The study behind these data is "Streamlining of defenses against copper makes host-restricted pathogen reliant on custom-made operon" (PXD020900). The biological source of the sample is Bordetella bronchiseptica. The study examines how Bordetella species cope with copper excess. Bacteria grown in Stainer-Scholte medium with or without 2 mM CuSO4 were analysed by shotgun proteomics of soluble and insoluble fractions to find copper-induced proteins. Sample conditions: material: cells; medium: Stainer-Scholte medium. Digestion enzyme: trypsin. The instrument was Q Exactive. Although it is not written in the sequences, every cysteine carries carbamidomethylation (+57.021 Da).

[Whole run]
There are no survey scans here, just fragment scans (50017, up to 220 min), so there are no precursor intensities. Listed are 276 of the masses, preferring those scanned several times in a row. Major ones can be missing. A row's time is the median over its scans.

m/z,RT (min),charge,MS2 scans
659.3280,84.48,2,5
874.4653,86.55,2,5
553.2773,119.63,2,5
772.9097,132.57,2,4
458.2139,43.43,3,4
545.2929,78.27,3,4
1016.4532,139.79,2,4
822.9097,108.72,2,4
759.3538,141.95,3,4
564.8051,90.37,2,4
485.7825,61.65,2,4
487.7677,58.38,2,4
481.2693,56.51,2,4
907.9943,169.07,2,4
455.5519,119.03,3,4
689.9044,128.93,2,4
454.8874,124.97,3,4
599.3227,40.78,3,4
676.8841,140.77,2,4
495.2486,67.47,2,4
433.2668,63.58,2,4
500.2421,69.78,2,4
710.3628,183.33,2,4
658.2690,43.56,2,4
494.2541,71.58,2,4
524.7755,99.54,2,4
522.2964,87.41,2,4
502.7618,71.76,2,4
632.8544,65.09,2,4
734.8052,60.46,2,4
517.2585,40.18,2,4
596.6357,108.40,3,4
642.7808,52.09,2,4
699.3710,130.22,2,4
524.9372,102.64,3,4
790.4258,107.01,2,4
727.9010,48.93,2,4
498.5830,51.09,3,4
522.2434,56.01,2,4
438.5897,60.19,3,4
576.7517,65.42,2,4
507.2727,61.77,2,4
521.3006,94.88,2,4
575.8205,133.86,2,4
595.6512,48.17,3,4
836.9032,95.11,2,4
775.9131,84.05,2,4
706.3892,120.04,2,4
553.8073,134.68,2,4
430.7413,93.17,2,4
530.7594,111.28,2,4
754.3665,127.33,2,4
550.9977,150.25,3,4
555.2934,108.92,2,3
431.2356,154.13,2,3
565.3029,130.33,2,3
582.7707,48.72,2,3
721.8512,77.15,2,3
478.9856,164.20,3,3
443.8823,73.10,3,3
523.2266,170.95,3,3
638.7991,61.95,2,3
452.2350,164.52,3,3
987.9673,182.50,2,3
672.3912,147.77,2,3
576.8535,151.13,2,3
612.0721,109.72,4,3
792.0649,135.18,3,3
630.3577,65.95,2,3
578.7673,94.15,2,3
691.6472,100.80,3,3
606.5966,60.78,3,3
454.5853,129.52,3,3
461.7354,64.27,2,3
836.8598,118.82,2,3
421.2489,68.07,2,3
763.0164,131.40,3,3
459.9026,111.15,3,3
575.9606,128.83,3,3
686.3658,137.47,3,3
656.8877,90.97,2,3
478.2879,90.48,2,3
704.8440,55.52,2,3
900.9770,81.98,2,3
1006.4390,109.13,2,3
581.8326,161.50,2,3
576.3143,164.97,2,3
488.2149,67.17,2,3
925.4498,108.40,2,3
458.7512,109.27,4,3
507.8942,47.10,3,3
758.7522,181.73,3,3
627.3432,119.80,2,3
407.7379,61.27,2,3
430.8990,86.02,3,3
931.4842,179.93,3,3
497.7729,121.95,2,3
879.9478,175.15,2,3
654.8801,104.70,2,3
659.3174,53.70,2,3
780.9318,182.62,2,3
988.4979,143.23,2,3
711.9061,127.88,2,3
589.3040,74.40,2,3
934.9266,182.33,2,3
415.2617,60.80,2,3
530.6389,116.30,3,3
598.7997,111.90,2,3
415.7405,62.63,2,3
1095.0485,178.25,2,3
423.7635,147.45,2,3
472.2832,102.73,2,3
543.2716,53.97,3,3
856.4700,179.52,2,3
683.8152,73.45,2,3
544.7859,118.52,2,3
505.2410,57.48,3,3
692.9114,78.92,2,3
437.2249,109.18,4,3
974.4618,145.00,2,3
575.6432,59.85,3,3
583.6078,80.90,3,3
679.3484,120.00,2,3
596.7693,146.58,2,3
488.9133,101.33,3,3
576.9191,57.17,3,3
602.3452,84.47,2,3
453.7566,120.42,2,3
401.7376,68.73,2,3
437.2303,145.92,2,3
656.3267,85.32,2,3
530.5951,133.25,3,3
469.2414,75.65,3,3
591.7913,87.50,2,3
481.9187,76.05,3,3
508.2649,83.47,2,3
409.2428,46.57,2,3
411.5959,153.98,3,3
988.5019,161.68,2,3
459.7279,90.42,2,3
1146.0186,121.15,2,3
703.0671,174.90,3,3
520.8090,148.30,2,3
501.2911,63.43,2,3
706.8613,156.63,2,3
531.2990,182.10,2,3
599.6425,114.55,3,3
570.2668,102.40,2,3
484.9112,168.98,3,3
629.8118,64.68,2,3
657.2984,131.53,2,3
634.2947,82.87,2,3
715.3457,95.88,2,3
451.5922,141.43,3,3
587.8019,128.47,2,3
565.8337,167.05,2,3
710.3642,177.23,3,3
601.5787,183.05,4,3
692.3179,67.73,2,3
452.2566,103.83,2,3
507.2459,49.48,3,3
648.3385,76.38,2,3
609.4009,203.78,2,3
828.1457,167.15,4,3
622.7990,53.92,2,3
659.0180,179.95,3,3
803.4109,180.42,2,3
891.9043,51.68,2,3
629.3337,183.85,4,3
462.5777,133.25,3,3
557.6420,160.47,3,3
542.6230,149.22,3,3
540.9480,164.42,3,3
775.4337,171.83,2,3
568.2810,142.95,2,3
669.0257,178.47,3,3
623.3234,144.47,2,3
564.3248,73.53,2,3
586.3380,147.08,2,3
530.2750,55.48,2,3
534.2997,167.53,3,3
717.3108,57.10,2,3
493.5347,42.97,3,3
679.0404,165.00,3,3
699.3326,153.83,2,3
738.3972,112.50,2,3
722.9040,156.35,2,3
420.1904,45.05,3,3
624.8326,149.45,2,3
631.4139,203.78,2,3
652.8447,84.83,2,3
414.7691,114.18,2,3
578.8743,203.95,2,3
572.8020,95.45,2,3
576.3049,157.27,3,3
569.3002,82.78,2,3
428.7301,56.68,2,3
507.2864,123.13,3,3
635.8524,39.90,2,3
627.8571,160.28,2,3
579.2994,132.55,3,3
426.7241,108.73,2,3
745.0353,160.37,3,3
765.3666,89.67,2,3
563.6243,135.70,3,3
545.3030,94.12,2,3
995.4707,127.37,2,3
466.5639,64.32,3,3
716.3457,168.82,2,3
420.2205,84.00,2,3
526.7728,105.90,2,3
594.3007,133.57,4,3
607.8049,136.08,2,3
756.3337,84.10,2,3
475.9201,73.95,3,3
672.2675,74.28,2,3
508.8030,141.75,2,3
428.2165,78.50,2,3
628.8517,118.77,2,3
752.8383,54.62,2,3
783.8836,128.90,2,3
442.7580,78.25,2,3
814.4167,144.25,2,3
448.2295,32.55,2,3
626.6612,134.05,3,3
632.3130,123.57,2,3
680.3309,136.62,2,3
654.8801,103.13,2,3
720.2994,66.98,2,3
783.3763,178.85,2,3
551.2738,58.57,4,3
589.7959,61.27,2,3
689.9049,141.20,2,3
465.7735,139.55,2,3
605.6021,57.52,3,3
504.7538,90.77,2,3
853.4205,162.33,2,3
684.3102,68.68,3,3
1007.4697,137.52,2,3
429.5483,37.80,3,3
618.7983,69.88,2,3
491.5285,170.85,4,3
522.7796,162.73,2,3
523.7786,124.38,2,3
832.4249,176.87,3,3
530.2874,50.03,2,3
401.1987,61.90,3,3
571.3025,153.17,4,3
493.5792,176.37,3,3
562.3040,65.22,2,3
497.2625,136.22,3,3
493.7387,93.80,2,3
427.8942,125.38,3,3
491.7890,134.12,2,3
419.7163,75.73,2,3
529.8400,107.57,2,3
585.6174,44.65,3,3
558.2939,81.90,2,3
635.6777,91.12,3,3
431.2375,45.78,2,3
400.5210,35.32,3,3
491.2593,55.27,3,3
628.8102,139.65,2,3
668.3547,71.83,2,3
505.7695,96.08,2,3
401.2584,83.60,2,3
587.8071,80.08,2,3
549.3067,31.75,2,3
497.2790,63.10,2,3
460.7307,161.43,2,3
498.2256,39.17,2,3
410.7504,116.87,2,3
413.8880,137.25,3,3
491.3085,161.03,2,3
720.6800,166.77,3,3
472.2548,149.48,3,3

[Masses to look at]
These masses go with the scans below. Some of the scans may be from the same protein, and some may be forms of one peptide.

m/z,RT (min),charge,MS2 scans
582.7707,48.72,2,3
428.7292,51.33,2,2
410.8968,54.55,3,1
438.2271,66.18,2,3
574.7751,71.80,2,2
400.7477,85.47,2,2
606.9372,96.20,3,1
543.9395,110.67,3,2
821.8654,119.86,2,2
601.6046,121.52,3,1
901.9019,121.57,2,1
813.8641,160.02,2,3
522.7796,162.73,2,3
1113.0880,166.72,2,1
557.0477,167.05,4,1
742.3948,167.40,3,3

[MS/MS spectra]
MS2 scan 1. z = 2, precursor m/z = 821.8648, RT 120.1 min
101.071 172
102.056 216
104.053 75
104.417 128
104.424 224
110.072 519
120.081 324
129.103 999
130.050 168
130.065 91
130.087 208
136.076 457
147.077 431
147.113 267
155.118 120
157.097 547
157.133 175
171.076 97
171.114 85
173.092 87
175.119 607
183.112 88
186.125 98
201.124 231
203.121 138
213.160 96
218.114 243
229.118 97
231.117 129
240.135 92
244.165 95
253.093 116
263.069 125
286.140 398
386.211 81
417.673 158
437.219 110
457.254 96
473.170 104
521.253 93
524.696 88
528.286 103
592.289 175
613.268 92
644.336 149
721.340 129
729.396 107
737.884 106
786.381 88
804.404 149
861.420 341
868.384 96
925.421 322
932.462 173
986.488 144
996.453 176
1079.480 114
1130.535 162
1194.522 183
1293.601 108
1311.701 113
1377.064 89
Proposed peptides: {"GVEVDM[+15.9949]AGFEAAM[+15.9949]QR": 0.99}
Matched peaks:
101.071 172 imm(Q)
102.056 216 imm(E)
104.053 75 imm(M)
104.417 128 ?
104.424 224 ?
110.072 519 ?
120.081 324 imm(F)
129.103 999 a2
130.050 168 ?
130.065 91 ?
130.087 208 ?
136.076 457 ?
147.077 431 ?
147.113 267 ?
155.118 120 ?
157.097 547 b2
157.133 175 ?
171.076 97 ?
171.114 85 ?
173.092 87 ?
175.119 607 y1
183.112 88 ?
186.125 98 ?
201.124 231 ?
203.121 138 ?
213.160 96 ?
218.114 243 ?
229.118 97 ?
231.117 129 ?
240.135 92 ?
244.165 95 ?
253.093 116 ?
263.069 125 ?
286.140 398 b3
386.211 81 ?
417.673 158 ?
437.219 110 ?
457.254 96 y4-CH4SO
473.170 104 ?
521.253 93 y4
524.696 88 ?
528.286 103 y5-CH4SO
592.289 175 y5
613.268 92 ?
644.336 149 ?
721.340 129 ?
729.396 107 ?
737.884 106 ?
786.381 88 ?
804.404 149 y7-CH4SO
861.420 341 y8-CH4SO
868.384 96 ?
925.421 322 y8
932.462 173 y9-CH4SO
986.488 144 ?
996.453 176 y9
1079.480 114 ?
1130.535 162 ?
1194.522 183 y11-CH4SO
1293.601 108 ?
1311.701 113 ?
1377.064 89 ?

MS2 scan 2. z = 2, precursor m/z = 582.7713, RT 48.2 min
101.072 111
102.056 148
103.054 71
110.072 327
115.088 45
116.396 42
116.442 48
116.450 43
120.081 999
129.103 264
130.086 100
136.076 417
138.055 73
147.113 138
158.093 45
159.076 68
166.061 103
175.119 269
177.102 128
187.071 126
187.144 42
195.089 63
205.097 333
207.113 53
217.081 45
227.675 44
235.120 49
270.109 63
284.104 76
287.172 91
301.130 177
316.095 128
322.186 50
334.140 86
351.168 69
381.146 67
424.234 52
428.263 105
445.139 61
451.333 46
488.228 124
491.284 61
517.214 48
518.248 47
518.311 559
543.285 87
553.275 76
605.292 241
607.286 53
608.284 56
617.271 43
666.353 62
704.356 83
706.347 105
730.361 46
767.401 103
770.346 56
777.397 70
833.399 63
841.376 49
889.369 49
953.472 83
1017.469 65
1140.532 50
Proposed peptides: {"FGETLEHGM[+15.9949]K": 0.99}
Matched peaks:
101.072 111 ?
102.056 148 imm(E)
103.054 71 ?
110.072 327 imm(H)
115.088 45 ?
116.396 42 ?
116.442 48 ?
116.450 43 ?
120.081 999 imm(F)
129.103 264 y1-H2O
130.086 100 y1-NH3
136.076 417 ?
138.055 73 ?
147.113 138 y1
158.093 45 ?
159.076 68 ?
166.061 103 ?
175.119 269 ?
177.102 128 a2
187.071 126 ?
187.144 42 ?
195.089 63 ?
205.097 333 b2
207.113 53 ?
217.081 45 ?
227.675 44 ?
235.120 49 ?
270.109 63 ?
284.104 76 ?
287.172 91 y3-CH4SO
301.130 177 ?
316.095 128 ?
322.186 50 ?
334.140 86 b3
351.168 69 y3
381.146 67 ?
424.234 52 ?
428.263 105 ?
445.139 61 ?
451.333 46 ?
488.228 124 y4
491.284 61 ?
517.214 48 ?
518.248 47 ?
518.311 559 ?
543.285 87 ?
553.275 76 y5-CH4SO
605.292 241 ?
607.286 53 ?
608.284 56 ?
617.271 43 y5
666.353 62 y6-CH4SO
704.356 83 ?
706.347 105 ?
730.361 46 y6
767.401 103 y7-CH4SO
770.346 56 ?
777.397 70 ?
833.399 63 ?
841.376 49 ?
889.369 49 ?
953.472 83 y9-CH4SO
1017.469 65 y9
1140.532 50 ?

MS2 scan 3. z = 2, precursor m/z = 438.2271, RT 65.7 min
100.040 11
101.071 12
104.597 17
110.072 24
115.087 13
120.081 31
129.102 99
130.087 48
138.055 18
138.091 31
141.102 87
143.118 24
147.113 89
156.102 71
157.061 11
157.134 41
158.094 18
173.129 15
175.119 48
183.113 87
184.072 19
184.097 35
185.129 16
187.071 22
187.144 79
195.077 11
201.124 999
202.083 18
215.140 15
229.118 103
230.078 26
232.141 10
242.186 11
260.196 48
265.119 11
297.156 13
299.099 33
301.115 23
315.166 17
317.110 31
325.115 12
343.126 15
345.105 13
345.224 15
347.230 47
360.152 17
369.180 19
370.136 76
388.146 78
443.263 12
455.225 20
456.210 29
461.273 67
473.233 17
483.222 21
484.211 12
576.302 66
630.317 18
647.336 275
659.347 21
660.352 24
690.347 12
Proposed peptides: {"DLADNSLK": 0.99}
Matched peaks:
100.040 11 ?
101.071 12 ?
104.597 17 ?
110.072 24 ?
115.087 13 ?
120.081 31 ?
129.102 99 y1-H2O
130.087 48 y1-NH3
138.055 18 ?
138.091 31 ?
141.102 87 ?
143.118 24 ?
147.113 89 y1
156.102 71 ?
157.061 11 ?
157.134 41 int(LA-CO)
158.094 18 ?
173.129 15 ?
175.119 48 ?
183.113 87 ?
184.072 19 int(NS-H2O)
184.097 35 ?
185.129 16 int(LA)
187.071 22 int(AD)
187.144 79 ?
195.077 11 ?
201.124 999 a2
202.083 18 int(NS)
215.140 15 ?
229.118 103 b2
230.078 26 int(DN)
232.141 10 ?
242.186 11 y2-H2O
260.196 48 y2
265.119 11 ?
297.156 13 ?
299.099 33 int(DNS-H2O)
301.115 23 int(ADN)
315.166 17 y6-H2O^2
317.110 31 int(DNS)
325.115 12 ?
343.126 15 ?
345.105 13 ?
345.224 15 ?
347.230 47 y3
360.152 17 ?
369.180 19 ?
370.136 76 ?
388.146 78 int(ADNS)
443.263 12 y4-H2O
455.225 20 ?
456.210 29 ?
461.273 67 y4
473.233 17 ?
483.222 21 ?
484.211 12 ?
576.302 66 y5
630.317 18 y6-NH3
647.336 275 y6
659.347 21 ?
660.352 24 ?
690.347 12 ?

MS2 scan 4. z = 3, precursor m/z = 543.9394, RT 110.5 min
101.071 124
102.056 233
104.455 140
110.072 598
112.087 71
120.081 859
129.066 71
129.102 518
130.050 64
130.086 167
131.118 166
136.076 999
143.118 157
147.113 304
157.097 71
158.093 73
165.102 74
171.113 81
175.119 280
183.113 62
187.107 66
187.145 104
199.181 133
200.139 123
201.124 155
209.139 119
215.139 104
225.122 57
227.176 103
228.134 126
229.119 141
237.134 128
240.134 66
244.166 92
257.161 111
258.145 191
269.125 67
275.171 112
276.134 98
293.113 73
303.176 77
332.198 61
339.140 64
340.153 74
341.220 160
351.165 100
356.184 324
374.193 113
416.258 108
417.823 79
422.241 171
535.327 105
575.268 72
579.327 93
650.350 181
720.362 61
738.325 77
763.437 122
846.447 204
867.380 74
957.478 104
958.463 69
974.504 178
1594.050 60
Proposed peptides: {"HVHSNYEIDLFQK": 0.99}
Matched peaks:
101.071 124 imm(Q)
102.056 233 imm(E)
104.455 140 ?
110.072 598 imm(H)
112.087 71 ?
120.081 859 imm(F)
129.066 71 ?
129.102 518 y1-H2O
130.050 64 ?
130.086 167 y1-NH3
131.118 166 ?
136.076 999 imm(Y)
143.118 157 ?
147.113 304 y1
157.097 71 ?
158.093 73 ?
165.102 74 ?
171.113 81 ?
175.119 280 ?
183.113 62 ?
187.107 66 ?
187.145 104 ?
199.181 133 ?
200.139 123 ?
201.124 155 int(ID-CO)
209.139 119 a2
215.139 104 ?
225.122 57 ?
227.176 103 ?
228.134 126 ?
229.119 141 int(ID)
237.134 128 b2
240.134 66 ?
244.166 92 ?
257.161 111 y2-H2O
258.145 191 y2-NH3
269.125 67 ?
275.171 112 y2
276.134 98 int(FQ)
293.113 73 int(YE)
303.176 77 ?
332.198 61 ?
339.140 64 int(HSN)
340.153 74 ?
341.220 160 ?
351.165 100 ?
356.184 324 b3-H2O
374.193 113 b3
416.258 108 ?
417.823 79 ?
422.241 171 y3
535.327 105 y4
575.268 72 b5
579.327 93 ?
650.350 181 y5
720.362 61 ?
738.325 77 b6
763.437 122 y6
846.447 204 ?
867.380 74 b7
957.478 104 ?
958.463 69 ?
974.504 178 ?
1594.050 60 ?

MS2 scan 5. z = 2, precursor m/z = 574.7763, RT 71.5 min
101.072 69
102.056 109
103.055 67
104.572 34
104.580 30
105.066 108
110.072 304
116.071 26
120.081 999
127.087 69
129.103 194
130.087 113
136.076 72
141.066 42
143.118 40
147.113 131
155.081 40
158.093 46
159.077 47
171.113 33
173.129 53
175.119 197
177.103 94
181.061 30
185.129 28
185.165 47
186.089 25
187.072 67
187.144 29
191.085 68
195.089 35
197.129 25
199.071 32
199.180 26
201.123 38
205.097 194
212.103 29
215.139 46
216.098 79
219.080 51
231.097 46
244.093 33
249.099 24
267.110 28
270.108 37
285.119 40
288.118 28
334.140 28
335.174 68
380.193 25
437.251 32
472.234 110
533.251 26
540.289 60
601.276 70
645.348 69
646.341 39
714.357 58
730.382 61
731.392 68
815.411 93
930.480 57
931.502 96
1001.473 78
Compared with scan 2, this peptide measures about 15.99 Da lighter. Shared peaks include that scan's b2, b3 and y1. Moved by the same mass: scan 2's y3 to 335.17, y4 to 472.23, y5 to 601.28, y6 to 714.36, y9 to 1001.47.
Proposed peptides: {"FGETLEHGMK": 0.99}
Matched peaks:
101.072 69 ?
102.056 109 imm(E)
103.055 67 ?
104.572 34 ?
104.580 30 ?
105.066 108 ?
110.072 304 imm(H)
116.071 26 ?
120.081 999 imm(F)
127.087 69 ?
129.103 194 y1-H2O
130.087 113 y1-NH3
136.076 72 ?
141.066 42 ?
143.118 40 ?
147.113 131 y1
155.081 40 ?
158.093 46 ?
159.077 47 int(GE-CO)
171.113 33 ?
173.129 53 ?
175.119 197 ?
177.103 94 a2
181.061 30 ?
185.129 28 ?
185.165 47 ?
186.089 25 ?
187.072 67 int(GE)
187.144 29 int(TL-CO)
191.085 68 ?
195.089 35 int(HG)
197.129 25 int(TL-H2O)
199.071 32 ?
199.180 26 ?
201.123 38 ?
205.097 194 b2
212.103 29 ?
215.139 46 int(TL)
216.098 79 ?
219.080 51 ?
231.097 46 int(ET)
244.093 33 ?
249.099 24 int(EH-H2O)
267.110 28 int(EH)
270.108 37 int(GET-H2O)
285.119 40 ?
288.118 28 int(GET)
334.140 28 b3
335.174 68 y3
380.193 25 int(LEH)
437.251 32 ?
472.234 110 y4
533.251 26 ?
540.289 60 ?
601.276 70 y5
645.348 69 ?
646.341 39 ?
714.357 58 y6
730.382 61 ?
731.392 68 ?
815.411 93 y7
930.480 57 ?
931.502 96 ?
1001.473 78 y9

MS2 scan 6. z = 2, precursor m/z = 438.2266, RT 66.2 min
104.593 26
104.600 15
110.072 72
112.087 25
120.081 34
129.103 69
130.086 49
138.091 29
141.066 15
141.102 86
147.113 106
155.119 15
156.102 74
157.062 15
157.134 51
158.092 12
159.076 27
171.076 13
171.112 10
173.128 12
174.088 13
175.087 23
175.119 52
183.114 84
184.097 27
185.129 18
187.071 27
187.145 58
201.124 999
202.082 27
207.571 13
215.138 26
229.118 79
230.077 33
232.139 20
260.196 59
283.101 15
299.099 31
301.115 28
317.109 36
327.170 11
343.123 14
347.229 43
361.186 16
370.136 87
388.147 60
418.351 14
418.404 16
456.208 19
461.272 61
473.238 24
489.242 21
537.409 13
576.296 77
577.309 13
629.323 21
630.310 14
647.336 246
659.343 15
The same precursor as scan 3. Shared peaks include scan 3's b2, y1, y2, y3, y4, y5 and y6.
Proposed peptides: {"DLADNSLK": 0.99}
Matched peaks:
104.593 26 ?
104.600 15 ?
110.072 72 ?
112.087 25 ?
120.081 34 ?
129.103 69 y1-H2O
130.086 49 y1-NH3
138.091 29 ?
141.066 15 ?
141.102 86 ?
147.113 106 y1
155.119 15 ?
156.102 74 ?
157.062 15 ?
157.134 51 int(LA-CO)
158.092 12 ?
159.076 27 int(AD-CO)
171.076 13 ?
171.112 10 ?
173.128 12 ?
174.088 13 int(NS-CO)
175.087 23 ?
175.119 52 ?
183.114 84 ?
184.097 27 ?
185.129 18 int(LA)
187.071 27 int(AD)
187.145 58 ?
201.124 999 a2
202.082 27 int(NS)
207.571 13 ?
215.138 26 ?
229.118 79 b2
230.077 33 int(DN)
232.139 20 ?
260.196 59 y2
283.101 15 ?
299.099 31 int(DNS-H2O)
301.115 28 int(ADN)
317.109 36 int(DNS)
327.170 11 ?
343.123 14 ?
347.229 43 y3
361.186 16 ?
370.136 87 ?
388.147 60 int(ADNS)
418.351 14 ?
418.404 16 ?
456.208 19 ?
461.272 61 y4
473.238 24 ?
489.242 21 ?
537.409 13 ?
576.296 77 y5
577.309 13 ?
629.323 21 y6-H2O
630.310 14 y6-NH3
647.336 246 y6
659.343 15 ?

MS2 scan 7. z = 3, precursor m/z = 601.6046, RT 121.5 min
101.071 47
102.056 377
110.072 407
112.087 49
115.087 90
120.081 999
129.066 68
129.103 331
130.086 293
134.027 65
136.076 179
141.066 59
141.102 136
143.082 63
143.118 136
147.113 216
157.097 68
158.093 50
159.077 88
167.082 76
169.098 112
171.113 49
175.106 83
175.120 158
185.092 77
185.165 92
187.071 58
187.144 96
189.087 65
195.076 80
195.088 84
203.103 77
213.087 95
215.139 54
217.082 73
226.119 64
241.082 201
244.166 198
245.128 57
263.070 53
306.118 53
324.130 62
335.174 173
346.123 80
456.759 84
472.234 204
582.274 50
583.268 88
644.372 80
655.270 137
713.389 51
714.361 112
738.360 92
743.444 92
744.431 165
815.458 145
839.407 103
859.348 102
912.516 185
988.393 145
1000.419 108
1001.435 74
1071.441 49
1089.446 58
Against scan 5, the neutral mass is about 654.25 Da heavier. The peaks in common include that scan's y1, y3, y4 and y6. Shifted by that mass: scan 5's b3 to 988.39 (b8 here).
Proposed peptides: {"[-17.0265]-QEEERFGETLEHGMK": 0.99}
Matched peaks:
101.071 47 imm(Q)
102.056 377 imm(E)
110.072 407 imm(H)
112.087 49 imm(R-NH3)
115.087 90 ?
120.081 999 imm(F)
129.066 68 ?
129.103 331 y1-H2O
130.086 293 y1-NH3
134.027 65 ?
136.076 179 ?
141.066 59 ?
141.102 136 ?
143.082 63 ?
143.118 136 ?
147.113 216 y1
157.097 68 ?
158.093 50 ?
159.077 88 int(GE-CO)
167.082 76 ?
169.098 112 ?
171.113 49 ?
175.106 83 ?
175.120 158 ?
185.092 77 ?
185.165 92 ?
187.071 58 int(GE)
187.144 96 int(TL-CO)
189.087 65 ?
195.076 80 ?
195.088 84 int(HG)
203.103 77 ?
213.087 95 a2
215.139 54 int(TL)
217.082 73 ?
226.119 64 ?
241.082 201 b2
244.166 198 ?
245.128 57 ?
263.070 53 ?
306.118 53 int(EHG-H2O)
324.130 62 int(EHG)
335.174 173 y3
346.123 80 ?
456.759 84 ?
472.234 204 y4
582.274 50 ?
583.268 88 y5-H2O
644.372 80 ?
655.270 137 b5
713.389 51 ?
714.361 112 y6
738.360 92 ?
743.444 92 ?
744.431 165 ?
815.458 145 ?
839.407 103 ?
859.348 102 ?
912.516 185 ?
988.393 145 b8
1000.419 108 ?
1001.435 74 ?
1071.441 49 b9-H2O
1089.446 58 b9

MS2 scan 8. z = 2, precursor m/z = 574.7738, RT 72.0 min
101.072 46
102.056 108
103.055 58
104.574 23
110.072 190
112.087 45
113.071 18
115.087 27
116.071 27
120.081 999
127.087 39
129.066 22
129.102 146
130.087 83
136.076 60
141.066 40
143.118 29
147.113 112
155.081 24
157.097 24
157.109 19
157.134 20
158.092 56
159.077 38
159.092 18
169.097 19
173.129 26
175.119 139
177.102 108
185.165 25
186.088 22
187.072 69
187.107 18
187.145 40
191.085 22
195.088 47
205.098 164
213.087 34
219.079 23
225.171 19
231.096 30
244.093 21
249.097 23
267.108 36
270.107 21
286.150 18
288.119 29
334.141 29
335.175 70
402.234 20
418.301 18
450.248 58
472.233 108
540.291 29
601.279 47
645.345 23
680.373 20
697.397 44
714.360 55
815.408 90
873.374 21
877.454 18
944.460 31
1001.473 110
Same precursor as scan 5. Recurring here: that scan's b3, y1, y3, y4, y5, y6, y7 and y9.
Proposed peptides: {"FGETLEHGMK": 0.99}
Matched peaks:
101.072 46 ?
102.056 108 imm(E)
103.055 58 ?
104.574 23 ?
110.072 190 imm(H)
112.087 45 ?
113.071 18 ?
115.087 27 ?
116.071 27 ?
120.081 999 imm(F)
127.087 39 ?
129.066 22 ?
129.102 146 y1-H2O
130.087 83 y1-NH3
136.076 60 ?
141.066 40 ?
143.118 29 ?
147.113 112 y1
155.081 24 ?
157.097 24 ?
157.109 19 ?
157.134 20 ?
158.092 56 ?
159.077 38 int(GE-CO)
159.092 18 ?
169.097 19 ?
173.129 26 ?
175.119 139 ?
177.102 108 a2
185.165 25 ?
186.088 22 ?
187.072 69 int(GE)
187.107 18 ?
187.145 40 ?
191.085 22 ?
195.088 47 int(HG)
205.098 164 b2
213.087 34 int(ET-H2O)
219.079 23 ?
225.171 19 ?
231.096 30 int(ET)
244.093 21 ?
249.097 23 int(EH-H2O)
267.108 36 int(EH)
270.107 21 int(GET-H2O)
286.150 18 ?
288.119 29 int(GET)
334.141 29 b3
335.175 70 y3
402.234 20 ?
418.301 18 ?
450.248 58 ?
472.233 108 y4
540.291 29 ?
601.279 47 y5
645.345 23 ?
680.373 20 ?
697.397 44 ?
714.360 55 y6
815.408 90 y7
873.374 21 ?
877.454 18 ?
944.460 31 y8
1001.473 110 y9

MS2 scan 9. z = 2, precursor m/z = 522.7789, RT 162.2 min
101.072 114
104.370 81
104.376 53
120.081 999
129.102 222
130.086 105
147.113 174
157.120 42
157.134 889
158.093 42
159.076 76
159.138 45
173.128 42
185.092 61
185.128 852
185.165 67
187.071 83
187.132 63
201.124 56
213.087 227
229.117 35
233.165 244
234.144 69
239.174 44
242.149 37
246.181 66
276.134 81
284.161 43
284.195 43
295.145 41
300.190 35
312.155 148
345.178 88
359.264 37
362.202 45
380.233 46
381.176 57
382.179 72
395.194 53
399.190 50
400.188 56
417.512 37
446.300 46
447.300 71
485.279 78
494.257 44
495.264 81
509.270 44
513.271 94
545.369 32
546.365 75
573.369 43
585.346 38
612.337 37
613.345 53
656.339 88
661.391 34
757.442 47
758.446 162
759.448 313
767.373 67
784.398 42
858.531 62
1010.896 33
Proposed peptides: {"FLQFFQSK": 0.99}
Matched peaks:
101.072 114 imm(Q)
104.370 81 ?
104.376 53 ?
120.081 999 imm(F)
129.102 222 y1-H2O
130.086 105 y1-NH3
147.113 174 y1
157.120 42 ?
157.134 889 ?
158.093 42 ?
159.076 76 ?
159.138 45 ?
173.128 42 ?
185.092 61 ?
185.128 852 ?
185.165 67 ?
187.071 83 ?
187.132 63 ?
201.124 56 ?
213.087 227 ?
229.117 35 ?
233.165 244 a2
234.144 69 y2
239.174 44 ?
242.149 37 ?
246.181 66 ?
276.134 81 ?
284.161 43 ?
284.195 43 ?
295.145 41 ?
300.190 35 ?
312.155 148 ?
345.178 88 y3-NH3
359.264 37 ?
362.202 45 y3
380.233 46 ?
381.176 57 ?
382.179 72 ?
395.194 53 ?
399.190 50 ?
400.188 56 ?
417.512 37 ?
446.300 46 ?
447.300 71 ?
485.279 78 ?
494.257 44 ?
495.264 81 ?
509.270 44 y4
513.271 94 ?
545.369 32 ?
546.365 75 ?
573.369 43 ?
585.346 38 ?
612.337 37 ?
613.345 53 ?
656.339 88 y5
661.391 34 ?
757.442 47 ?
758.446 162 ?
759.448 313 ?
767.373 67 y6-NH3
784.398 42 y6
858.531 62 ?
1010.896 33 ?

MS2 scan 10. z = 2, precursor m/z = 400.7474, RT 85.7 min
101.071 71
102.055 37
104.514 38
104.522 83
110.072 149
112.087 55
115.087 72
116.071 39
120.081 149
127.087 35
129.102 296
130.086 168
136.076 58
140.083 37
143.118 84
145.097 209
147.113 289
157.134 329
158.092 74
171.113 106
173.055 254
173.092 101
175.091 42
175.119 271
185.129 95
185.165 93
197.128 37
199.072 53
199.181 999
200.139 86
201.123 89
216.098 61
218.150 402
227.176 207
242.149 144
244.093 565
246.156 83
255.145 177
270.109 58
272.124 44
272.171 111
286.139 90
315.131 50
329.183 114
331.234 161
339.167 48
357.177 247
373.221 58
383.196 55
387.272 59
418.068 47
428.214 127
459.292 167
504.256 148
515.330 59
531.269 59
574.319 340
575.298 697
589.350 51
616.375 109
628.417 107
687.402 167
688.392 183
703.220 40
Proposed peptides: {"ILDGALAK": 0.99}
Matched peaks:
101.071 71 ?
102.055 37 ?
104.514 38 ?
104.522 83 ?
110.072 149 ?
112.087 55 ?
115.087 72 ?
116.071 39 ?
120.081 149 ?
127.087 35 ?
129.102 296 y1-H2O
130.086 168 y1-NH3
136.076 58 ?
140.083 37 ?
143.118 84 ?
145.097 209 ?
147.113 289 y1
157.134 329 ?
158.092 74 ?
171.113 106 ?
173.055 254 ?
173.092 101 ?
175.091 42 ?
175.119 271 ?
185.129 95 ?
185.165 93 ?
197.128 37 ?
199.072 53 ?
199.181 999 a2
200.139 86 y2-H2O
201.123 89 y2-NH3
216.098 61 ?
218.150 402 y2
227.176 207 b2
242.149 144 int(GAL)
244.093 565 int(DGA)
246.156 83 ?
255.145 177 ?
270.109 58 ?
272.124 44 ?
272.171 111 ?
286.139 90 int(LDG)
315.131 50 ?
329.183 114 ?
331.234 161 y3
339.167 48 ?
357.177 247 int(LDGA)
373.221 58 ?
383.196 55 ?
387.272 59 ?
418.068 47 ?
428.214 127 ?
459.292 167 y5
504.256 148 ?
515.330 59 ?
531.269 59 ?
574.319 340 y6
575.298 697 ?
589.350 51 ?
616.375 109 ?
628.417 107 ?
687.402 167 y7
688.392 183 ?
703.220 40 ?

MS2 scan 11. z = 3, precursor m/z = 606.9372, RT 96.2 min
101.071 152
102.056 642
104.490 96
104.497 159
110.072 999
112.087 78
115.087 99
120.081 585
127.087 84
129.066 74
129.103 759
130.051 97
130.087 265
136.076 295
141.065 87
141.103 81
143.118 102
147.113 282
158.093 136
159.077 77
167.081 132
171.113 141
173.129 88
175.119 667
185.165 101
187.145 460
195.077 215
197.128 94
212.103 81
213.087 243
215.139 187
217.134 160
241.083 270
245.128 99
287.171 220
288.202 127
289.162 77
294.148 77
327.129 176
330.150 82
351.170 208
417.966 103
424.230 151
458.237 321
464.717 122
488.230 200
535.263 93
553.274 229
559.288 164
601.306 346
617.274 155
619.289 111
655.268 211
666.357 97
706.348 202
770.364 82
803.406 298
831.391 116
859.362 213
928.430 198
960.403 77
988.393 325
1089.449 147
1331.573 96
Against scan 7, the neutral mass is about 16.00 Da heavier. The peaks in common include scan 7's b2, b5, b8, b9 and y1. Moved by the same mass: scan 7's y3 to 351.17, y4 to 488.23.
Proposed peptides: {"[-17.0265]-QEEERFGETLEHGM[+15.9949]K": 0.99}
Matched peaks:
101.071 152 imm(Q)
102.056 642 imm(E)
104.490 96 ?
104.497 159 ?
110.072 999 imm(H)
112.087 78 imm(R-NH3)
115.087 99 ?
120.081 585 imm(F)
127.087 84 ?
129.066 74 ?
129.103 759 y1-H2O
130.051 97 ?
130.087 265 y1-NH3
136.076 295 ?
141.065 87 ?
141.103 81 ?
143.118 102 ?
147.113 282 y1
158.093 136 ?
159.077 77 ?
167.081 132 ?
171.113 141 ?
173.129 88 ?
175.119 667 ?
185.165 101 ?
187.145 460 ?
195.077 215 ?
197.128 94 ?
212.103 81 ?
213.087 243 a2
215.139 187 ?
217.134 160 ?
241.083 270 b2
245.128 99 ?
287.171 220 y3-CH4SO
288.202 127 ?
289.162 77 ?
294.148 77 y2
327.129 176 ?
330.150 82 ?
351.170 208 y3
417.966 103 ?
424.230 151 y4-CH4SO
458.237 321 ?
464.717 122 ?
488.230 200 y4
535.263 93 ?
553.274 229 y5-CH4SO
559.288 164 ?
601.306 346 ?
617.274 155 y5
619.289 111 ?
655.268 211 b5
666.357 97 y6-CH4SO
706.348 202 ?
770.364 82 ?
803.406 298 ?
831.391 116 y7
859.362 213 b7
928.430 198 ?
960.403 77 a8
988.393 325 b8
1089.449 147 b9
1331.573 96 b11

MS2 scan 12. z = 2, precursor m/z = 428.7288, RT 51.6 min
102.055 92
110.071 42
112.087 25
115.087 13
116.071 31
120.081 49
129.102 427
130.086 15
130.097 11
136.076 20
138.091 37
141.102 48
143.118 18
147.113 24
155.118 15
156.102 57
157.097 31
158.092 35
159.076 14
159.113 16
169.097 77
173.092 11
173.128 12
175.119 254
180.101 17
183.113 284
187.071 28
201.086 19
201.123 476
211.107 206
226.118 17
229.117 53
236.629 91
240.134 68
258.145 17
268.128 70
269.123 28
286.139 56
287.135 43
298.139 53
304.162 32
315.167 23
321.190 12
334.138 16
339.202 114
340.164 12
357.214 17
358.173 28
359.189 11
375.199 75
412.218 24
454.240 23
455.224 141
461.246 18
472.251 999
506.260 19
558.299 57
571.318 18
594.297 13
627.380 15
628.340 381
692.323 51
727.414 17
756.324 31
Proposed peptides: {"EVGVPAER": 0.99}
Matched peaks:
102.055 92 a1
110.071 42 ?
112.087 25 imm(R-NH3)
115.087 13 ?
116.071 31 ?
120.081 49 ?
129.102 427 int(VG-CO)
130.086 15 ?
130.097 11 ?
136.076 20 ?
138.091 37 ?
141.102 48 int(PA-CO)
143.118 18 ?
147.113 24 ?
155.118 15 ?
156.102 57 ?
157.097 31 int(VG)
158.092 35 y1-NH3
159.076 14 ?
159.113 16 ?
169.097 77 int(PA)
173.092 11 int(AE-CO)
173.128 12 ?
175.119 254 y1
180.101 17 ?
183.113 284 ?
187.071 28 ?
201.086 19 int(AE)
201.123 476 a2
211.107 206 b2-H2O
226.118 17 ?
229.117 53 b2
236.629 91 y4^2
240.134 68 ?
258.145 17 a3
268.128 70 b3-H2O
269.123 28 ?
286.139 56 b3
287.135 43 y2-NH3
298.139 53 int(PAE)
304.162 32 y2
315.167 23 ?
321.190 12 ?
334.138 16 ?
339.202 114 ?
340.164 12 ?
357.214 17 ?
358.173 28 y3-NH3
359.189 11 ?
375.199 75 y3
412.218 24 ?
454.240 23 y4-H2O
455.224 141 y4-NH3
461.246 18 ?
472.251 999 y4
506.260 19 ?
558.299 57 ?
571.318 18 y5
594.297 13 ?
627.380 15 ?
628.340 381 y6
692.323 51 ?
727.414 17 y7
756.324 31 ?

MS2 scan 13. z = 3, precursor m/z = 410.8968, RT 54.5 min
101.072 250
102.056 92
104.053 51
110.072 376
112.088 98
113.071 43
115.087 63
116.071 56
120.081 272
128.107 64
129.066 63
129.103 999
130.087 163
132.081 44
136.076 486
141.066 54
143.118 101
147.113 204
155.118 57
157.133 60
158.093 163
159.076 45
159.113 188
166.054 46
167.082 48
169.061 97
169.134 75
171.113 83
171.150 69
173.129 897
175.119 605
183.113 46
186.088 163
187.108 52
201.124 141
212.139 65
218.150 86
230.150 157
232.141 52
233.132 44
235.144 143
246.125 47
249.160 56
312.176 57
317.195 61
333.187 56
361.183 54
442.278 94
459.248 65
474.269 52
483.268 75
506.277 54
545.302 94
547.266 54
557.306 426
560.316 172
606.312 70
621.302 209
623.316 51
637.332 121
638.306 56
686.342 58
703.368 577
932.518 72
Proposed peptides: {"LGQTKPFFHR": 0.99}
Matched peaks:
101.072 250 imm(Q)
102.056 92 ?
104.053 51 ?
110.072 376 imm(H)
112.088 98 imm(R-NH3)
113.071 43 ?
115.087 63 ?
116.071 56 ?
120.081 272 imm(F)
128.107 64 ?
129.066 63 ?
129.103 999 ?
130.087 163 ?
132.081 44 ?
136.076 486 ?
141.066 54 ?
143.118 101 a2
147.113 204 ?
155.118 57 ?
157.133 60 ?
158.093 163 y1-NH3
159.076 45 ?
159.113 188 ?
166.054 46 ?
167.082 48 ?
169.061 97 ?
169.134 75 ?
171.113 83 b2
171.150 69 ?
173.129 897 ?
175.119 605 y1
183.113 46 ?
186.088 163 ?
187.108 52 ?
201.124 141 ?
212.139 65 ?
218.150 86 ?
230.150 157 ?
232.141 52 ?
233.132 44 ?
235.144 143 ?
246.125 47 ?
249.160 56 ?
312.176 57 y2
317.195 61 ?
333.187 56 ?
361.183 54 ?
442.278 94 ?
459.248 65 y3
474.269 52 int(TKPF)
483.268 75 ?
506.277 54 ?
545.302 94 ?
547.266 54 ?
557.306 426 ?
560.316 172 ?
606.312 70 y4
621.302 209 ?
623.316 51 ?
637.332 121 ?
638.306 56 ?
686.342 58 y5-NH3
703.368 577 y5
932.518 72 y7

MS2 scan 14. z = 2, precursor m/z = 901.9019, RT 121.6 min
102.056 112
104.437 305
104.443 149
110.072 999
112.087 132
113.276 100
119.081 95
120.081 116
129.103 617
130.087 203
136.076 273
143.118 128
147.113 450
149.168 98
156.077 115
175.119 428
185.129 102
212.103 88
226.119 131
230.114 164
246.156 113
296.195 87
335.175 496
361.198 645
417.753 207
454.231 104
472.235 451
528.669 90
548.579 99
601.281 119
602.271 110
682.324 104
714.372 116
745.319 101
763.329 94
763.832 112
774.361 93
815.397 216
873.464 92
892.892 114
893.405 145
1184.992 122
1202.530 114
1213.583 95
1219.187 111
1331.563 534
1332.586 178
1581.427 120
Same neutral mass as scan 7, in a different charge state and at about the same time. Recurring here: scan 7's y1, y3, y4 and y6.
Proposed peptides: {"[-17.0265]-QEEERFGETLEHGMK": 0.99}
Matched peaks:
102.056 112 imm(E)
104.437 305 ?
104.443 149 ?
110.072 999 imm(H)
112.087 132 imm(R-NH3)
113.276 100 ?
119.081 95 ?
120.081 116 imm(F)
129.103 617 y1-H2O
130.087 203 y1-NH3
136.076 273 ?
143.118 128 ?
147.113 450 y1
149.168 98 ?
156.077 115 ?
175.119 428 ?
185.129 102 ?
212.103 88 ?
226.119 131 ?
230.114 164 ?
246.156 113 ?
296.195 87 ?
335.175 496 y3
361.198 645 int(RFG)
417.753 207 ?
454.231 104 ?
472.235 451 y4
528.669 90 ?
548.579 99 ?
601.281 119 y5
602.271 110 ?
682.324 104 ?
714.372 116 y6
745.319 101 ?
763.329 94 b13^2
763.832 112 b13^2 isotope
774.361 93 ?
815.397 216 y7
873.464 92 ?
892.892 114 precursor-H2O^2
893.405 145 precursor-NH3^2
1184.992 122 ?
1202.530 114 b10
1213.583 95 ?
1219.187 111 ?
1331.563 534 b11
1332.586 178 ?
1581.427 120 ?

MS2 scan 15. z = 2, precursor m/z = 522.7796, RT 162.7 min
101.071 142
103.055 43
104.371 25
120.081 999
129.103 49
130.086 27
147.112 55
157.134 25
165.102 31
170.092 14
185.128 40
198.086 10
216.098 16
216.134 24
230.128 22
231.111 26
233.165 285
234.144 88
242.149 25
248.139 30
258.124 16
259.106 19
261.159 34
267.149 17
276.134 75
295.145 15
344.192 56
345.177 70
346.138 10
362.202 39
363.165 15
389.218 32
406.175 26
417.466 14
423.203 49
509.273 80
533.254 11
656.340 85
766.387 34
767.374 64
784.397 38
Same precursor as scan 9. Recurring here: scan 9's y1, y2, y3, y4, y5 and y6.
Proposed peptides: {"FLQFFQSK": 0.99}
Matched peaks:
101.071 142 imm(Q)
103.055 43 ?
104.371 25 ?
120.081 999 imm(F)
129.103 49 y1-H2O
130.086 27 y1-NH3
147.112 55 y1
157.134 25 ?
165.102 31 ?
170.092 14 ?
185.128 40 ?
198.086 10 int(QS-H2O)
216.098 16 int(QS)
216.134 24 y2-H2O
230.128 22 ?
231.111 26 ?
233.165 285 a2
234.144 88 y2
242.149 25 int(LQ)
248.139 30 int(QF-CO)
258.124 16 ?
259.106 19 ?
261.159 34 b2
267.149 17 int(FF-CO)
276.134 75 int(QF)
295.145 15 int(FF)
344.192 56 y3-H2O
345.177 70 y3-NH3
346.138 10 ?
362.202 39 y3
363.165 15 int(FQS)
389.218 32 b3
406.175 26 ?
417.466 14 ?
423.203 49 int(QFF)
509.273 80 y4
533.254 11 ?
656.340 85 y5
766.387 34 y6-H2O
767.374 64 y6-NH3
784.397 38 y6

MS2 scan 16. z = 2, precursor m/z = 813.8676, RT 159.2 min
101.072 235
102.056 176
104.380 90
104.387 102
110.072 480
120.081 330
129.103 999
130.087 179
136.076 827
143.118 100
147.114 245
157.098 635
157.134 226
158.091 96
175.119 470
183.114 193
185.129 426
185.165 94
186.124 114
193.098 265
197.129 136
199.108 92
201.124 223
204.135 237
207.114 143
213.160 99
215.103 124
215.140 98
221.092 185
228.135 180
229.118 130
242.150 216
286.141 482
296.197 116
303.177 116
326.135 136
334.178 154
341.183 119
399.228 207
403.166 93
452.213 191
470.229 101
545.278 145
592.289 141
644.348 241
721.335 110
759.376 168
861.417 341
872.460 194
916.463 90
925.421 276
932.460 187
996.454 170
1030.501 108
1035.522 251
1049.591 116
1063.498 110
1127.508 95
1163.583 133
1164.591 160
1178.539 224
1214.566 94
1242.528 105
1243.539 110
Relative to scan 1, the neutral mass is about 15.99 Da lighter. The peaks in common include scan 1's b2, b3, y1, y5, y8 and y9.
Proposed peptides: {"GVEVDMAGFEAAM[+15.9949]QR": 0.99}
Matched peaks:
101.072 235 imm(Q)
102.056 176 imm(E)
104.380 90 ?
104.387 102 ?
110.072 480 ?
120.081 330 imm(F)
129.103 999 a2
130.087 179 ?
136.076 827 ?
143.118 100 ?
147.114 245 ?
157.098 635 b2
157.134 226 ?
158.091 96 y1-NH3
175.119 470 y1
183.114 193 ?
185.129 426 ?
185.165 94 ?
186.124 114 ?
193.098 265 ?
197.129 136 ?
199.108 92 ?
201.124 223 ?
204.135 237 ?
207.114 143 ?
213.160 99 ?
215.103 124 ?
215.140 98 ?
221.092 185 ?
228.135 180 ?
229.118 130 ?
242.150 216 ?
286.141 482 b3
296.197 116 ?
303.177 116 y2
326.135 136 ?
334.178 154 ?
341.183 119 ?
399.228 207 ?
403.166 93 ?
452.213 191 ?
470.229 101 ?
545.278 145 ?
592.289 141 y5
644.348 241 ?
721.335 110 y6
759.376 168 ?
861.417 341 ?
872.460 194 ?
916.463 90 ?
925.421 276 y8
932.460 187 y9-CH4SO
996.454 170 y9
1030.501 108 ?
1035.522 251 ?
1049.591 116 ?
1063.498 110 y10-CH4SO
1127.508 95 y10
1163.583 133 ?
1164.591 160 ?
1178.539 224 ?
1214.566 94 ?
1242.528 105 y11
1243.539 110 y11 isotope
Probably mixed in: GYLQQYLDVQNQR, charge 2, m/z 812.91; its peaks: b2 221.09, b3 334.18, y4 545.28, y5 644.35, y6 759.38, y7 872.46, y8 1035.52, y9 1163.58

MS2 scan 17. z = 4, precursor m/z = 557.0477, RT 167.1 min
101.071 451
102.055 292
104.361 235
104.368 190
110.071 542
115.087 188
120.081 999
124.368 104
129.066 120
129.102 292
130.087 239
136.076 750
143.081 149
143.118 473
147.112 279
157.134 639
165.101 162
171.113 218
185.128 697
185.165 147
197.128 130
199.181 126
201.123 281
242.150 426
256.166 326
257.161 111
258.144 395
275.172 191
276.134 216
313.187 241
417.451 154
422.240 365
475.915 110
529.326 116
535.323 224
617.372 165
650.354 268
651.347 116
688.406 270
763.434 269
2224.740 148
Compared with scan 4, the neutral mass is about 595.37 Da heavier. The peaks in common include that scan's y1, y2, y3, y4, y5 and y6.
Proposed peptides: {"IAAVLQHVHSNYEIDLFQK": 0.90}
Matched peaks:
101.071 451 imm(Q)
102.055 292 imm(E)
104.361 235 ?
104.368 190 ?
110.071 542 imm(H)
115.087 188 int(AA-CO)
120.081 999 imm(F)
124.368 104 ?
129.066 120 ?
129.102 292 y1-H2O
130.087 239 y1-NH3
136.076 750 imm(Y)
143.081 149 int(AA)
143.118 473 int(AV-CO)
147.112 279 y1
157.134 639 a2
165.101 162 ?
171.113 218 int(AV)
185.128 697 b2
185.165 147 ?
197.128 130 ?
199.181 126 ?
201.123 281 ?
242.150 426 int(LQ)
256.166 326 b3
257.161 111 y2-H2O
258.144 395 y2-NH3
275.172 191 y2
276.134 216 int(FQ)
313.187 241 ?
417.451 154 ?
422.240 365 y3
475.915 110 ?
529.326 116 ?
535.323 224 y4
617.372 165 ?
650.354 268 y5
651.347 116 ?
688.406 270 ?
763.434 269 y6
2224.740 148 ?

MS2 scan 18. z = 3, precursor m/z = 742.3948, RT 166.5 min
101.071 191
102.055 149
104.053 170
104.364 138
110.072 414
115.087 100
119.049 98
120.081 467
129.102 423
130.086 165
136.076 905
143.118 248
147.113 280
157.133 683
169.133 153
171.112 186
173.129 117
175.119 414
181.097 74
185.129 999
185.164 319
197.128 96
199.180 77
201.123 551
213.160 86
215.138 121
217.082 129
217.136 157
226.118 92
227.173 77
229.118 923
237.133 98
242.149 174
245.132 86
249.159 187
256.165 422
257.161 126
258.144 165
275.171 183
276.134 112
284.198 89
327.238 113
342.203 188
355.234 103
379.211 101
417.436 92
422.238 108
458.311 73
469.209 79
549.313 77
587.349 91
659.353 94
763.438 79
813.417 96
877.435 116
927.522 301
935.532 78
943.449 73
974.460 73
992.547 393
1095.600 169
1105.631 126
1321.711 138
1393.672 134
Same neutral mass as scan 17, at another charge. The peaks in common include that scan's b2, b3, y1, y2, y3 and y6.
Proposed peptides: {"IAAVLQHVHSNYEIDLFQK": 0.90}
Matched peaks:
101.071 191 imm(Q)
102.055 149 imm(E)
104.053 170 ?
104.364 138 ?
110.072 414 imm(H)
115.087 100 ?
119.049 98 ?
120.081 467 imm(F)
129.102 423 y1-H2O
130.086 165 y1-NH3
136.076 905 imm(Y)
143.118 248 ?
147.113 280 y1
157.133 683 a2
169.133 153 ?
171.112 186 ?
173.129 117 ?
175.119 414 ?
181.097 74 ?
185.129 999 b2
185.164 319 ?
197.128 96 ?
199.180 77 ?
201.123 551 ?
213.160 86 ?
215.138 121 ?
217.082 129 ?
217.136 157 ?
226.118 92 ?
227.173 77 ?
229.118 923 ?
237.133 98 ?
242.149 174 int(AAV)
245.132 86 ?
249.159 187 ?
256.165 422 b3
257.161 126 y2-H2O
258.144 165 y2-NH3
275.171 183 y2
276.134 112 ?
284.198 89 int(AVL)
327.238 113 a4
342.203 188 int(IDL)
355.234 103 b4
379.211 101 int(LQH)
417.436 92 ?
422.238 108 y3
458.311 73 ?
469.209 79 ?
549.313 77 ?
587.349 91 ?
659.353 94 ?
763.438 79 y6
813.417 96 ?
877.435 116 ?
927.522 301 ?
935.532 78 ?
943.449 73 ?
974.460 73 ?
992.547 393 ?
1095.600 169 ?
1105.631 126 ?
1321.711 138 ?
1393.672 134 y11

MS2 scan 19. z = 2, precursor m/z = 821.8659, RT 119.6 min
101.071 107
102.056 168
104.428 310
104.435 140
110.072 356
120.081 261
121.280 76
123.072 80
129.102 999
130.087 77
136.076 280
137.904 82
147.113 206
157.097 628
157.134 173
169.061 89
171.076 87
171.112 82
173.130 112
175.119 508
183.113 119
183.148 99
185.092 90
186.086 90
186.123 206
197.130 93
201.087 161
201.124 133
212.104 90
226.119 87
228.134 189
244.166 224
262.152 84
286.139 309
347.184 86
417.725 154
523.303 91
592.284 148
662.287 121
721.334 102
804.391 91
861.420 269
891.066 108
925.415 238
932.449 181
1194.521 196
The same precursor as scan 1. Recurring here: that scan's b2, b3, y1, y5 and y8.
Proposed peptides: {"GVEVDM[+15.9949]AGFEAAM[+15.9949]QR": 0.90}
Matched peaks:
101.071 107 imm(Q)
102.056 168 imm(E)
104.428 310 ?
104.435 140 ?
110.072 356 ?
120.081 261 imm(F)
121.280 76 ?
123.072 80 ?
129.102 999 a2
130.087 77 ?
136.076 280 ?
137.904 82 ?
147.113 206 ?
157.097 628 b2
157.134 173 ?
169.061 89 ?
171.076 87 ?
171.112 82 ?
173.130 112 ?
175.119 508 y1
183.113 119 ?
183.148 99 ?
185.092 90 ?
186.086 90 ?
186.123 206 ?
197.130 93 ?
201.087 161 ?
201.124 133 ?
212.104 90 ?
226.119 87 ?
228.134 189 ?
244.166 224 ?
262.152 84 ?
286.139 309 b3
347.184 86 ?
417.725 154 ?
523.303 91 ?
592.284 148 y5
662.287 121 ?
721.334 102 y6
804.391 91 ?
861.420 269 y8-CH4SO
891.066 108 ?
925.415 238 y8
932.449 181 ?
1194.521 196 y11-CH4SO

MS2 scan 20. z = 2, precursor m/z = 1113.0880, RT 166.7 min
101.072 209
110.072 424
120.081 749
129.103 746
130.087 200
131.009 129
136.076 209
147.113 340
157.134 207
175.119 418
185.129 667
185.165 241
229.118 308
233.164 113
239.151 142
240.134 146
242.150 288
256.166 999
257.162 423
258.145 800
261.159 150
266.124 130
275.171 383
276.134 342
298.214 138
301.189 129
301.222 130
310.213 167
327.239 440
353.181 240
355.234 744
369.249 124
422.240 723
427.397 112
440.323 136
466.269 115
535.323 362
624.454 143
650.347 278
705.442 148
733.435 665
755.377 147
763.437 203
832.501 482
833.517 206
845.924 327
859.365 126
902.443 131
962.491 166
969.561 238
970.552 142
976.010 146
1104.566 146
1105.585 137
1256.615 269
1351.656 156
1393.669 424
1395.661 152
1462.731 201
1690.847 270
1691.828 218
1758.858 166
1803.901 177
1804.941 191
The same neutral mass as scan 17, in a different charge state and at about the same time. Recurring here: that scan's b2, b3, y1, y2, y3, y4, y5 and y6.
Proposed peptides: {"IAAVLQHVHSNYEIDLFQK": 0.99}
Matched peaks:
101.072 209 imm(Q)
110.072 424 imm(H)
120.081 749 imm(F)
129.103 746 y1-H2O
130.087 200 y1-NH3
131.009 129 ?
136.076 209 imm(Y)
147.113 340 y1
157.134 207 a2
175.119 418 ?
185.129 667 b2
185.165 241 ?
229.118 308 int(ID)
233.164 113 int(LF-CO)
239.151 142 ?
240.134 146 ?
242.150 288 int(LQ)
256.166 999 b3
257.162 423 y2-H2O
258.145 800 y2-NH3
261.159 150 int(LF)
266.124 130 int(QH)
275.171 383 y2
276.134 342 int(FQ)
298.214 138 ?
301.189 129 ?
301.222 130 ?
310.213 167 ?
327.239 440 a4
353.181 240 ?
355.234 744 b4
369.249 124 ?
422.240 723 y3
427.397 112 ?
440.323 136 ?
466.269 115 ?
535.323 362 y4
624.454 143 ?
650.347 278 y5
705.442 148 a7
733.435 665 b7
755.377 147 ?
763.437 203 y6
832.501 482 b8
833.517 206 ?
845.924 327 b15^2
859.365 126 ?
902.443 131 ?
962.491 166 ?
969.561 238 b9
970.552 142 ?
976.010 146 b17^2
1104.566 146 precursor-NH3^2
1105.585 137 ?
1256.615 269 y10
1351.656 156 ?
1393.669 424 y11
1395.661 152 ?
1462.731 201 b13
1690.847 270 b15
1691.828 218 ?
1758.858 166 ?
1803.901 177 ?
1804.941 191 ?

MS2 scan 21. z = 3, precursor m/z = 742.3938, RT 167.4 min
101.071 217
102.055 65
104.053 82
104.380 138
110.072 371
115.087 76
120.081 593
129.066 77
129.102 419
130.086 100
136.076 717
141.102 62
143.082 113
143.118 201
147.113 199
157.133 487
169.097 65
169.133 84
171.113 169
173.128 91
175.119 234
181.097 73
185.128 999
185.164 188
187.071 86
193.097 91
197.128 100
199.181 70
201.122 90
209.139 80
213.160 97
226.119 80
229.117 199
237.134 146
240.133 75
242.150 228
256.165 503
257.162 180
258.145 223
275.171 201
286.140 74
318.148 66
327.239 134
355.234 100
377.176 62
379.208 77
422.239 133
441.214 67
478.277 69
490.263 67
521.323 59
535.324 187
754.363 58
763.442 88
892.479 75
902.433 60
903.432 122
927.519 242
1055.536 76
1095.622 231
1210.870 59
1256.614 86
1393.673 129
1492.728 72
Same neutral mass as scan 20, at another charge. Recurring here: scan 20's b3, b4, y1, y2, y3, y4, y10 and y11.
Proposed peptides: {"IAAVLQHVHSNYEIDLFQK": 0.99}
Matched peaks:
101.071 217 imm(Q)
102.055 65 imm(E)
104.053 82 ?
104.380 138 ?
110.072 371 imm(H)
115.087 76 int(AA-CO)
120.081 593 imm(F)
129.066 77 ?
129.102 419 y1-H2O
130.086 100 y1-NH3
136.076 717 imm(Y)
141.102 62 ?
143.082 113 int(AA)
143.118 201 int(AV-CO)
147.113 199 y1
157.133 487 a2
169.097 65 ?
169.133 84 ?
171.113 169 int(AV)
173.128 91 ?
175.119 234 ?
181.097 73 ?
185.128 999 b2
185.164 188 int(VL-CO)
187.071 86 ?
193.097 91 ?
197.128 100 ?
199.181 70 ?
201.122 90 int(ID-CO)
209.139 80 int(HV-CO)
213.160 97 int(VL)
226.119 80 ?
229.117 199 int(ID)
237.134 146 int(HV)
240.133 75 ?
242.150 228 int(LQ)
256.165 503 b3
257.162 180 y2-H2O
258.145 223 y2-NH3
275.171 201 y2
286.140 74 ?
318.148 66 ?
327.239 134 a4
355.234 100 b4
377.176 62 ?
379.208 77 int(LQH)
422.239 133 y3
441.214 67 ?
478.277 69 int(VLQH)
490.263 67 ?
521.323 59 ?
535.324 187 y4
754.363 58 ?
763.442 88 ?
892.479 75 y7
902.433 60 ?
903.432 122 ?
927.519 242 ?
1055.536 76 y8
1095.622 231 ?
1210.870 59 ?
1256.614 86 y10
1393.673 129 y11
1492.728 72 ?

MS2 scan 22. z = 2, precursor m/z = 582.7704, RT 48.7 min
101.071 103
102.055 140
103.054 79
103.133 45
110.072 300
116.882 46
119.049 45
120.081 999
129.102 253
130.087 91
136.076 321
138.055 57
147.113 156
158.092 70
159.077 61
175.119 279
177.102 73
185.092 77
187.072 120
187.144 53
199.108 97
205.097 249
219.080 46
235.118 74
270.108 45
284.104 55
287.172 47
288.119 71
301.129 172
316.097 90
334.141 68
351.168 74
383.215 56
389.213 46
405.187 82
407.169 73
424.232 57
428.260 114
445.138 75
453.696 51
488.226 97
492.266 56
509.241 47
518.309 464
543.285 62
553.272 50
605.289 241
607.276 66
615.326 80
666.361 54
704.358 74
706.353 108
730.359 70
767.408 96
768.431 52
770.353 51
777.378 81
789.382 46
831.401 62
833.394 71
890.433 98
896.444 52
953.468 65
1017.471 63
The same precursor as scan 2. The peaks in common include that scan's b2, b3, y1, y3, y4, y6 and y9.
Proposed peptides: {"FGETLEHGM[+15.9949]K": 0.99}
Matched peaks:
101.071 103 ?
102.055 140 imm(E)
103.054 79 ?
103.133 45 ?
110.072 300 imm(H)
116.882 46 ?
119.049 45 ?
120.081 999 imm(F)
129.102 253 y1-H2O
130.087 91 y1-NH3
136.076 321 ?
138.055 57 ?
147.113 156 y1
158.092 70 ?
159.077 61 ?
175.119 279 ?
177.102 73 a2
185.092 77 ?
187.072 120 ?
187.144 53 ?
199.108 97 ?
205.097 249 b2
219.080 46 ?
235.118 74 ?
270.108 45 int(GET-H2O)
284.104 55 ?
287.172 47 y3-CH4SO
288.119 71 int(GET)
301.129 172 ?
316.097 90 ?
334.141 68 b3
351.168 74 y3
383.215 56 ?
389.213 46 ?
405.187 82 ?
407.169 73 ?
424.232 57 y4-CH4SO
428.260 114 ?
445.138 75 ?
453.696 51 ?
488.226 97 y4
492.266 56 ?
509.241 47 y9^2
518.309 464 ?
543.285 62 ?
553.272 50 y5-CH4SO
605.289 241 ?
607.276 66 ?
615.326 80 ?
666.361 54 y6-CH4SO
704.358 74 ?
706.353 108 ?
730.359 70 y6
767.408 96 y7-CH4SO
768.431 52 ?
770.353 51 ?
777.378 81 ?
789.382 46 ?
831.401 62 y7
833.394 71 ?
890.433 98 ?
896.444 52 y8-CH4SO
953.468 65 y9-CH4SO
1017.471 63 y9

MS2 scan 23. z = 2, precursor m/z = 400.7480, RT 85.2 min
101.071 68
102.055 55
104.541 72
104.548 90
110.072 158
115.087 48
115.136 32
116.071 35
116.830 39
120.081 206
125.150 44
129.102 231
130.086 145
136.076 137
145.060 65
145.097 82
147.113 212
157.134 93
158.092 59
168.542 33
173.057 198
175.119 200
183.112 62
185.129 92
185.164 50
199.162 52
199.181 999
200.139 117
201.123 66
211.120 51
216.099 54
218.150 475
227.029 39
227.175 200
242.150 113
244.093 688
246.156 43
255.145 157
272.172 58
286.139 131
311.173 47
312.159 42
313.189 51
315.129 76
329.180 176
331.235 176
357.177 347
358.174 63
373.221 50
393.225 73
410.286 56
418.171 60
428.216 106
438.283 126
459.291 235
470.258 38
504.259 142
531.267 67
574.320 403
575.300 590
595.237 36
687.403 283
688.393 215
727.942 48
Same precursor as scan 10. Recurring here: scan 10's b2, y1, y2, y3, y5, y6 and y7.
Proposed peptides: {"ILDGALAK": 0.99}
Matched peaks:
101.071 68 ?
102.055 55 ?
104.541 72 ?
104.548 90 ?
110.072 158 ?
115.087 48 ?
115.136 32 ?
116.071 35 ?
116.830 39 ?
120.081 206 ?
125.150 44 ?
129.102 231 y1-H2O
130.086 145 y1-NH3
136.076 137 ?
145.060 65 ?
145.097 82 ?
147.113 212 y1
157.134 93 ?
158.092 59 ?
168.542 33 ?
173.057 198 ?
175.119 200 ?
183.112 62 ?
185.129 92 ?
185.164 50 ?
199.162 52 ?
199.181 999 a2
200.139 117 y2-H2O
201.123 66 y2-NH3
211.120 51 ?
216.099 54 ?
218.150 475 y2
227.029 39 ?
227.175 200 b2
242.150 113 int(GAL)
244.093 688 int(DGA)
246.156 43 ?
255.145 157 ?
272.172 58 ?
286.139 131 int(LDG)
311.173 47 ?
312.159 42 ?
313.189 51 int(GALA)
315.129 76 ?
329.180 176 ?
331.235 176 y3
357.177 347 int(LDGA)
358.174 63 ?
373.221 50 ?
393.225 73 ?
410.286 56 ?
418.171 60 ?
428.216 106 ?
438.283 126 ?
459.291 235 y5
470.258 38 b5
504.259 142 ?
531.267 67 ?
574.320 403 y6
575.300 590 ?
595.237 36 ?
687.403 283 y7
688.393 215 ?
727.942 48 ?

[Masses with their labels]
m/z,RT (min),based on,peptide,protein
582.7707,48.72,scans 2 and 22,FGETLEHGM[+15.9949]K,alaS
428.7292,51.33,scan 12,EVGVPAER,alaS
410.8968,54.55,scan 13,LGQTKPFFHR,alaS
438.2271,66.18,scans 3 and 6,DLADNSLK,alaS
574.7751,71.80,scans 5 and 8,FGETLEHGMK,alaS
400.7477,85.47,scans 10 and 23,ILDGALAK,alaS
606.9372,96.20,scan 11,[-17.0265]-QEEERFGETLEHGM[+15.9949]K,alaS
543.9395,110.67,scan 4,HVHSNYEIDLFQK,alaS
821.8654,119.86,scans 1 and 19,GVEVDM[+15.9949]AGFEAAM[+15.9949]QR,alaS
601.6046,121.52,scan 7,[-17.0265]-QEEERFGETLEHGMK,alaS
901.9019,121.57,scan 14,[-17.0265]-QEEERFGETLEHGMK,alaS
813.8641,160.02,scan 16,GVEVDMAGFEAAM[+15.9949]QR,alaS
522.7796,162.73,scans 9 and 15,FLQFFQSK,alaS
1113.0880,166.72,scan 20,IAAVLQHVHSNYEIDLFQK,alaS
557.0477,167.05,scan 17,IAAVLQHVHSNYEIDLFQK,alaS
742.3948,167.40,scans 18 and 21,IAAVLQHVHSNYEIDLFQK,alaS

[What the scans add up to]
- Scans 1, 2, 3, 4, 5, 6, 7, 8, 9, 10, 11, 12, 13, 14, 15, 16, 17, 18, 19, 20, 21, 22 and 23: 10 peptides of Alanine--tRNA ligase (alaS, Q7WHL6). These scans cover residues 10-17, 142-149, 240-258, 271-278, 320-329, 358-380 and 414-428 of its 874 residues.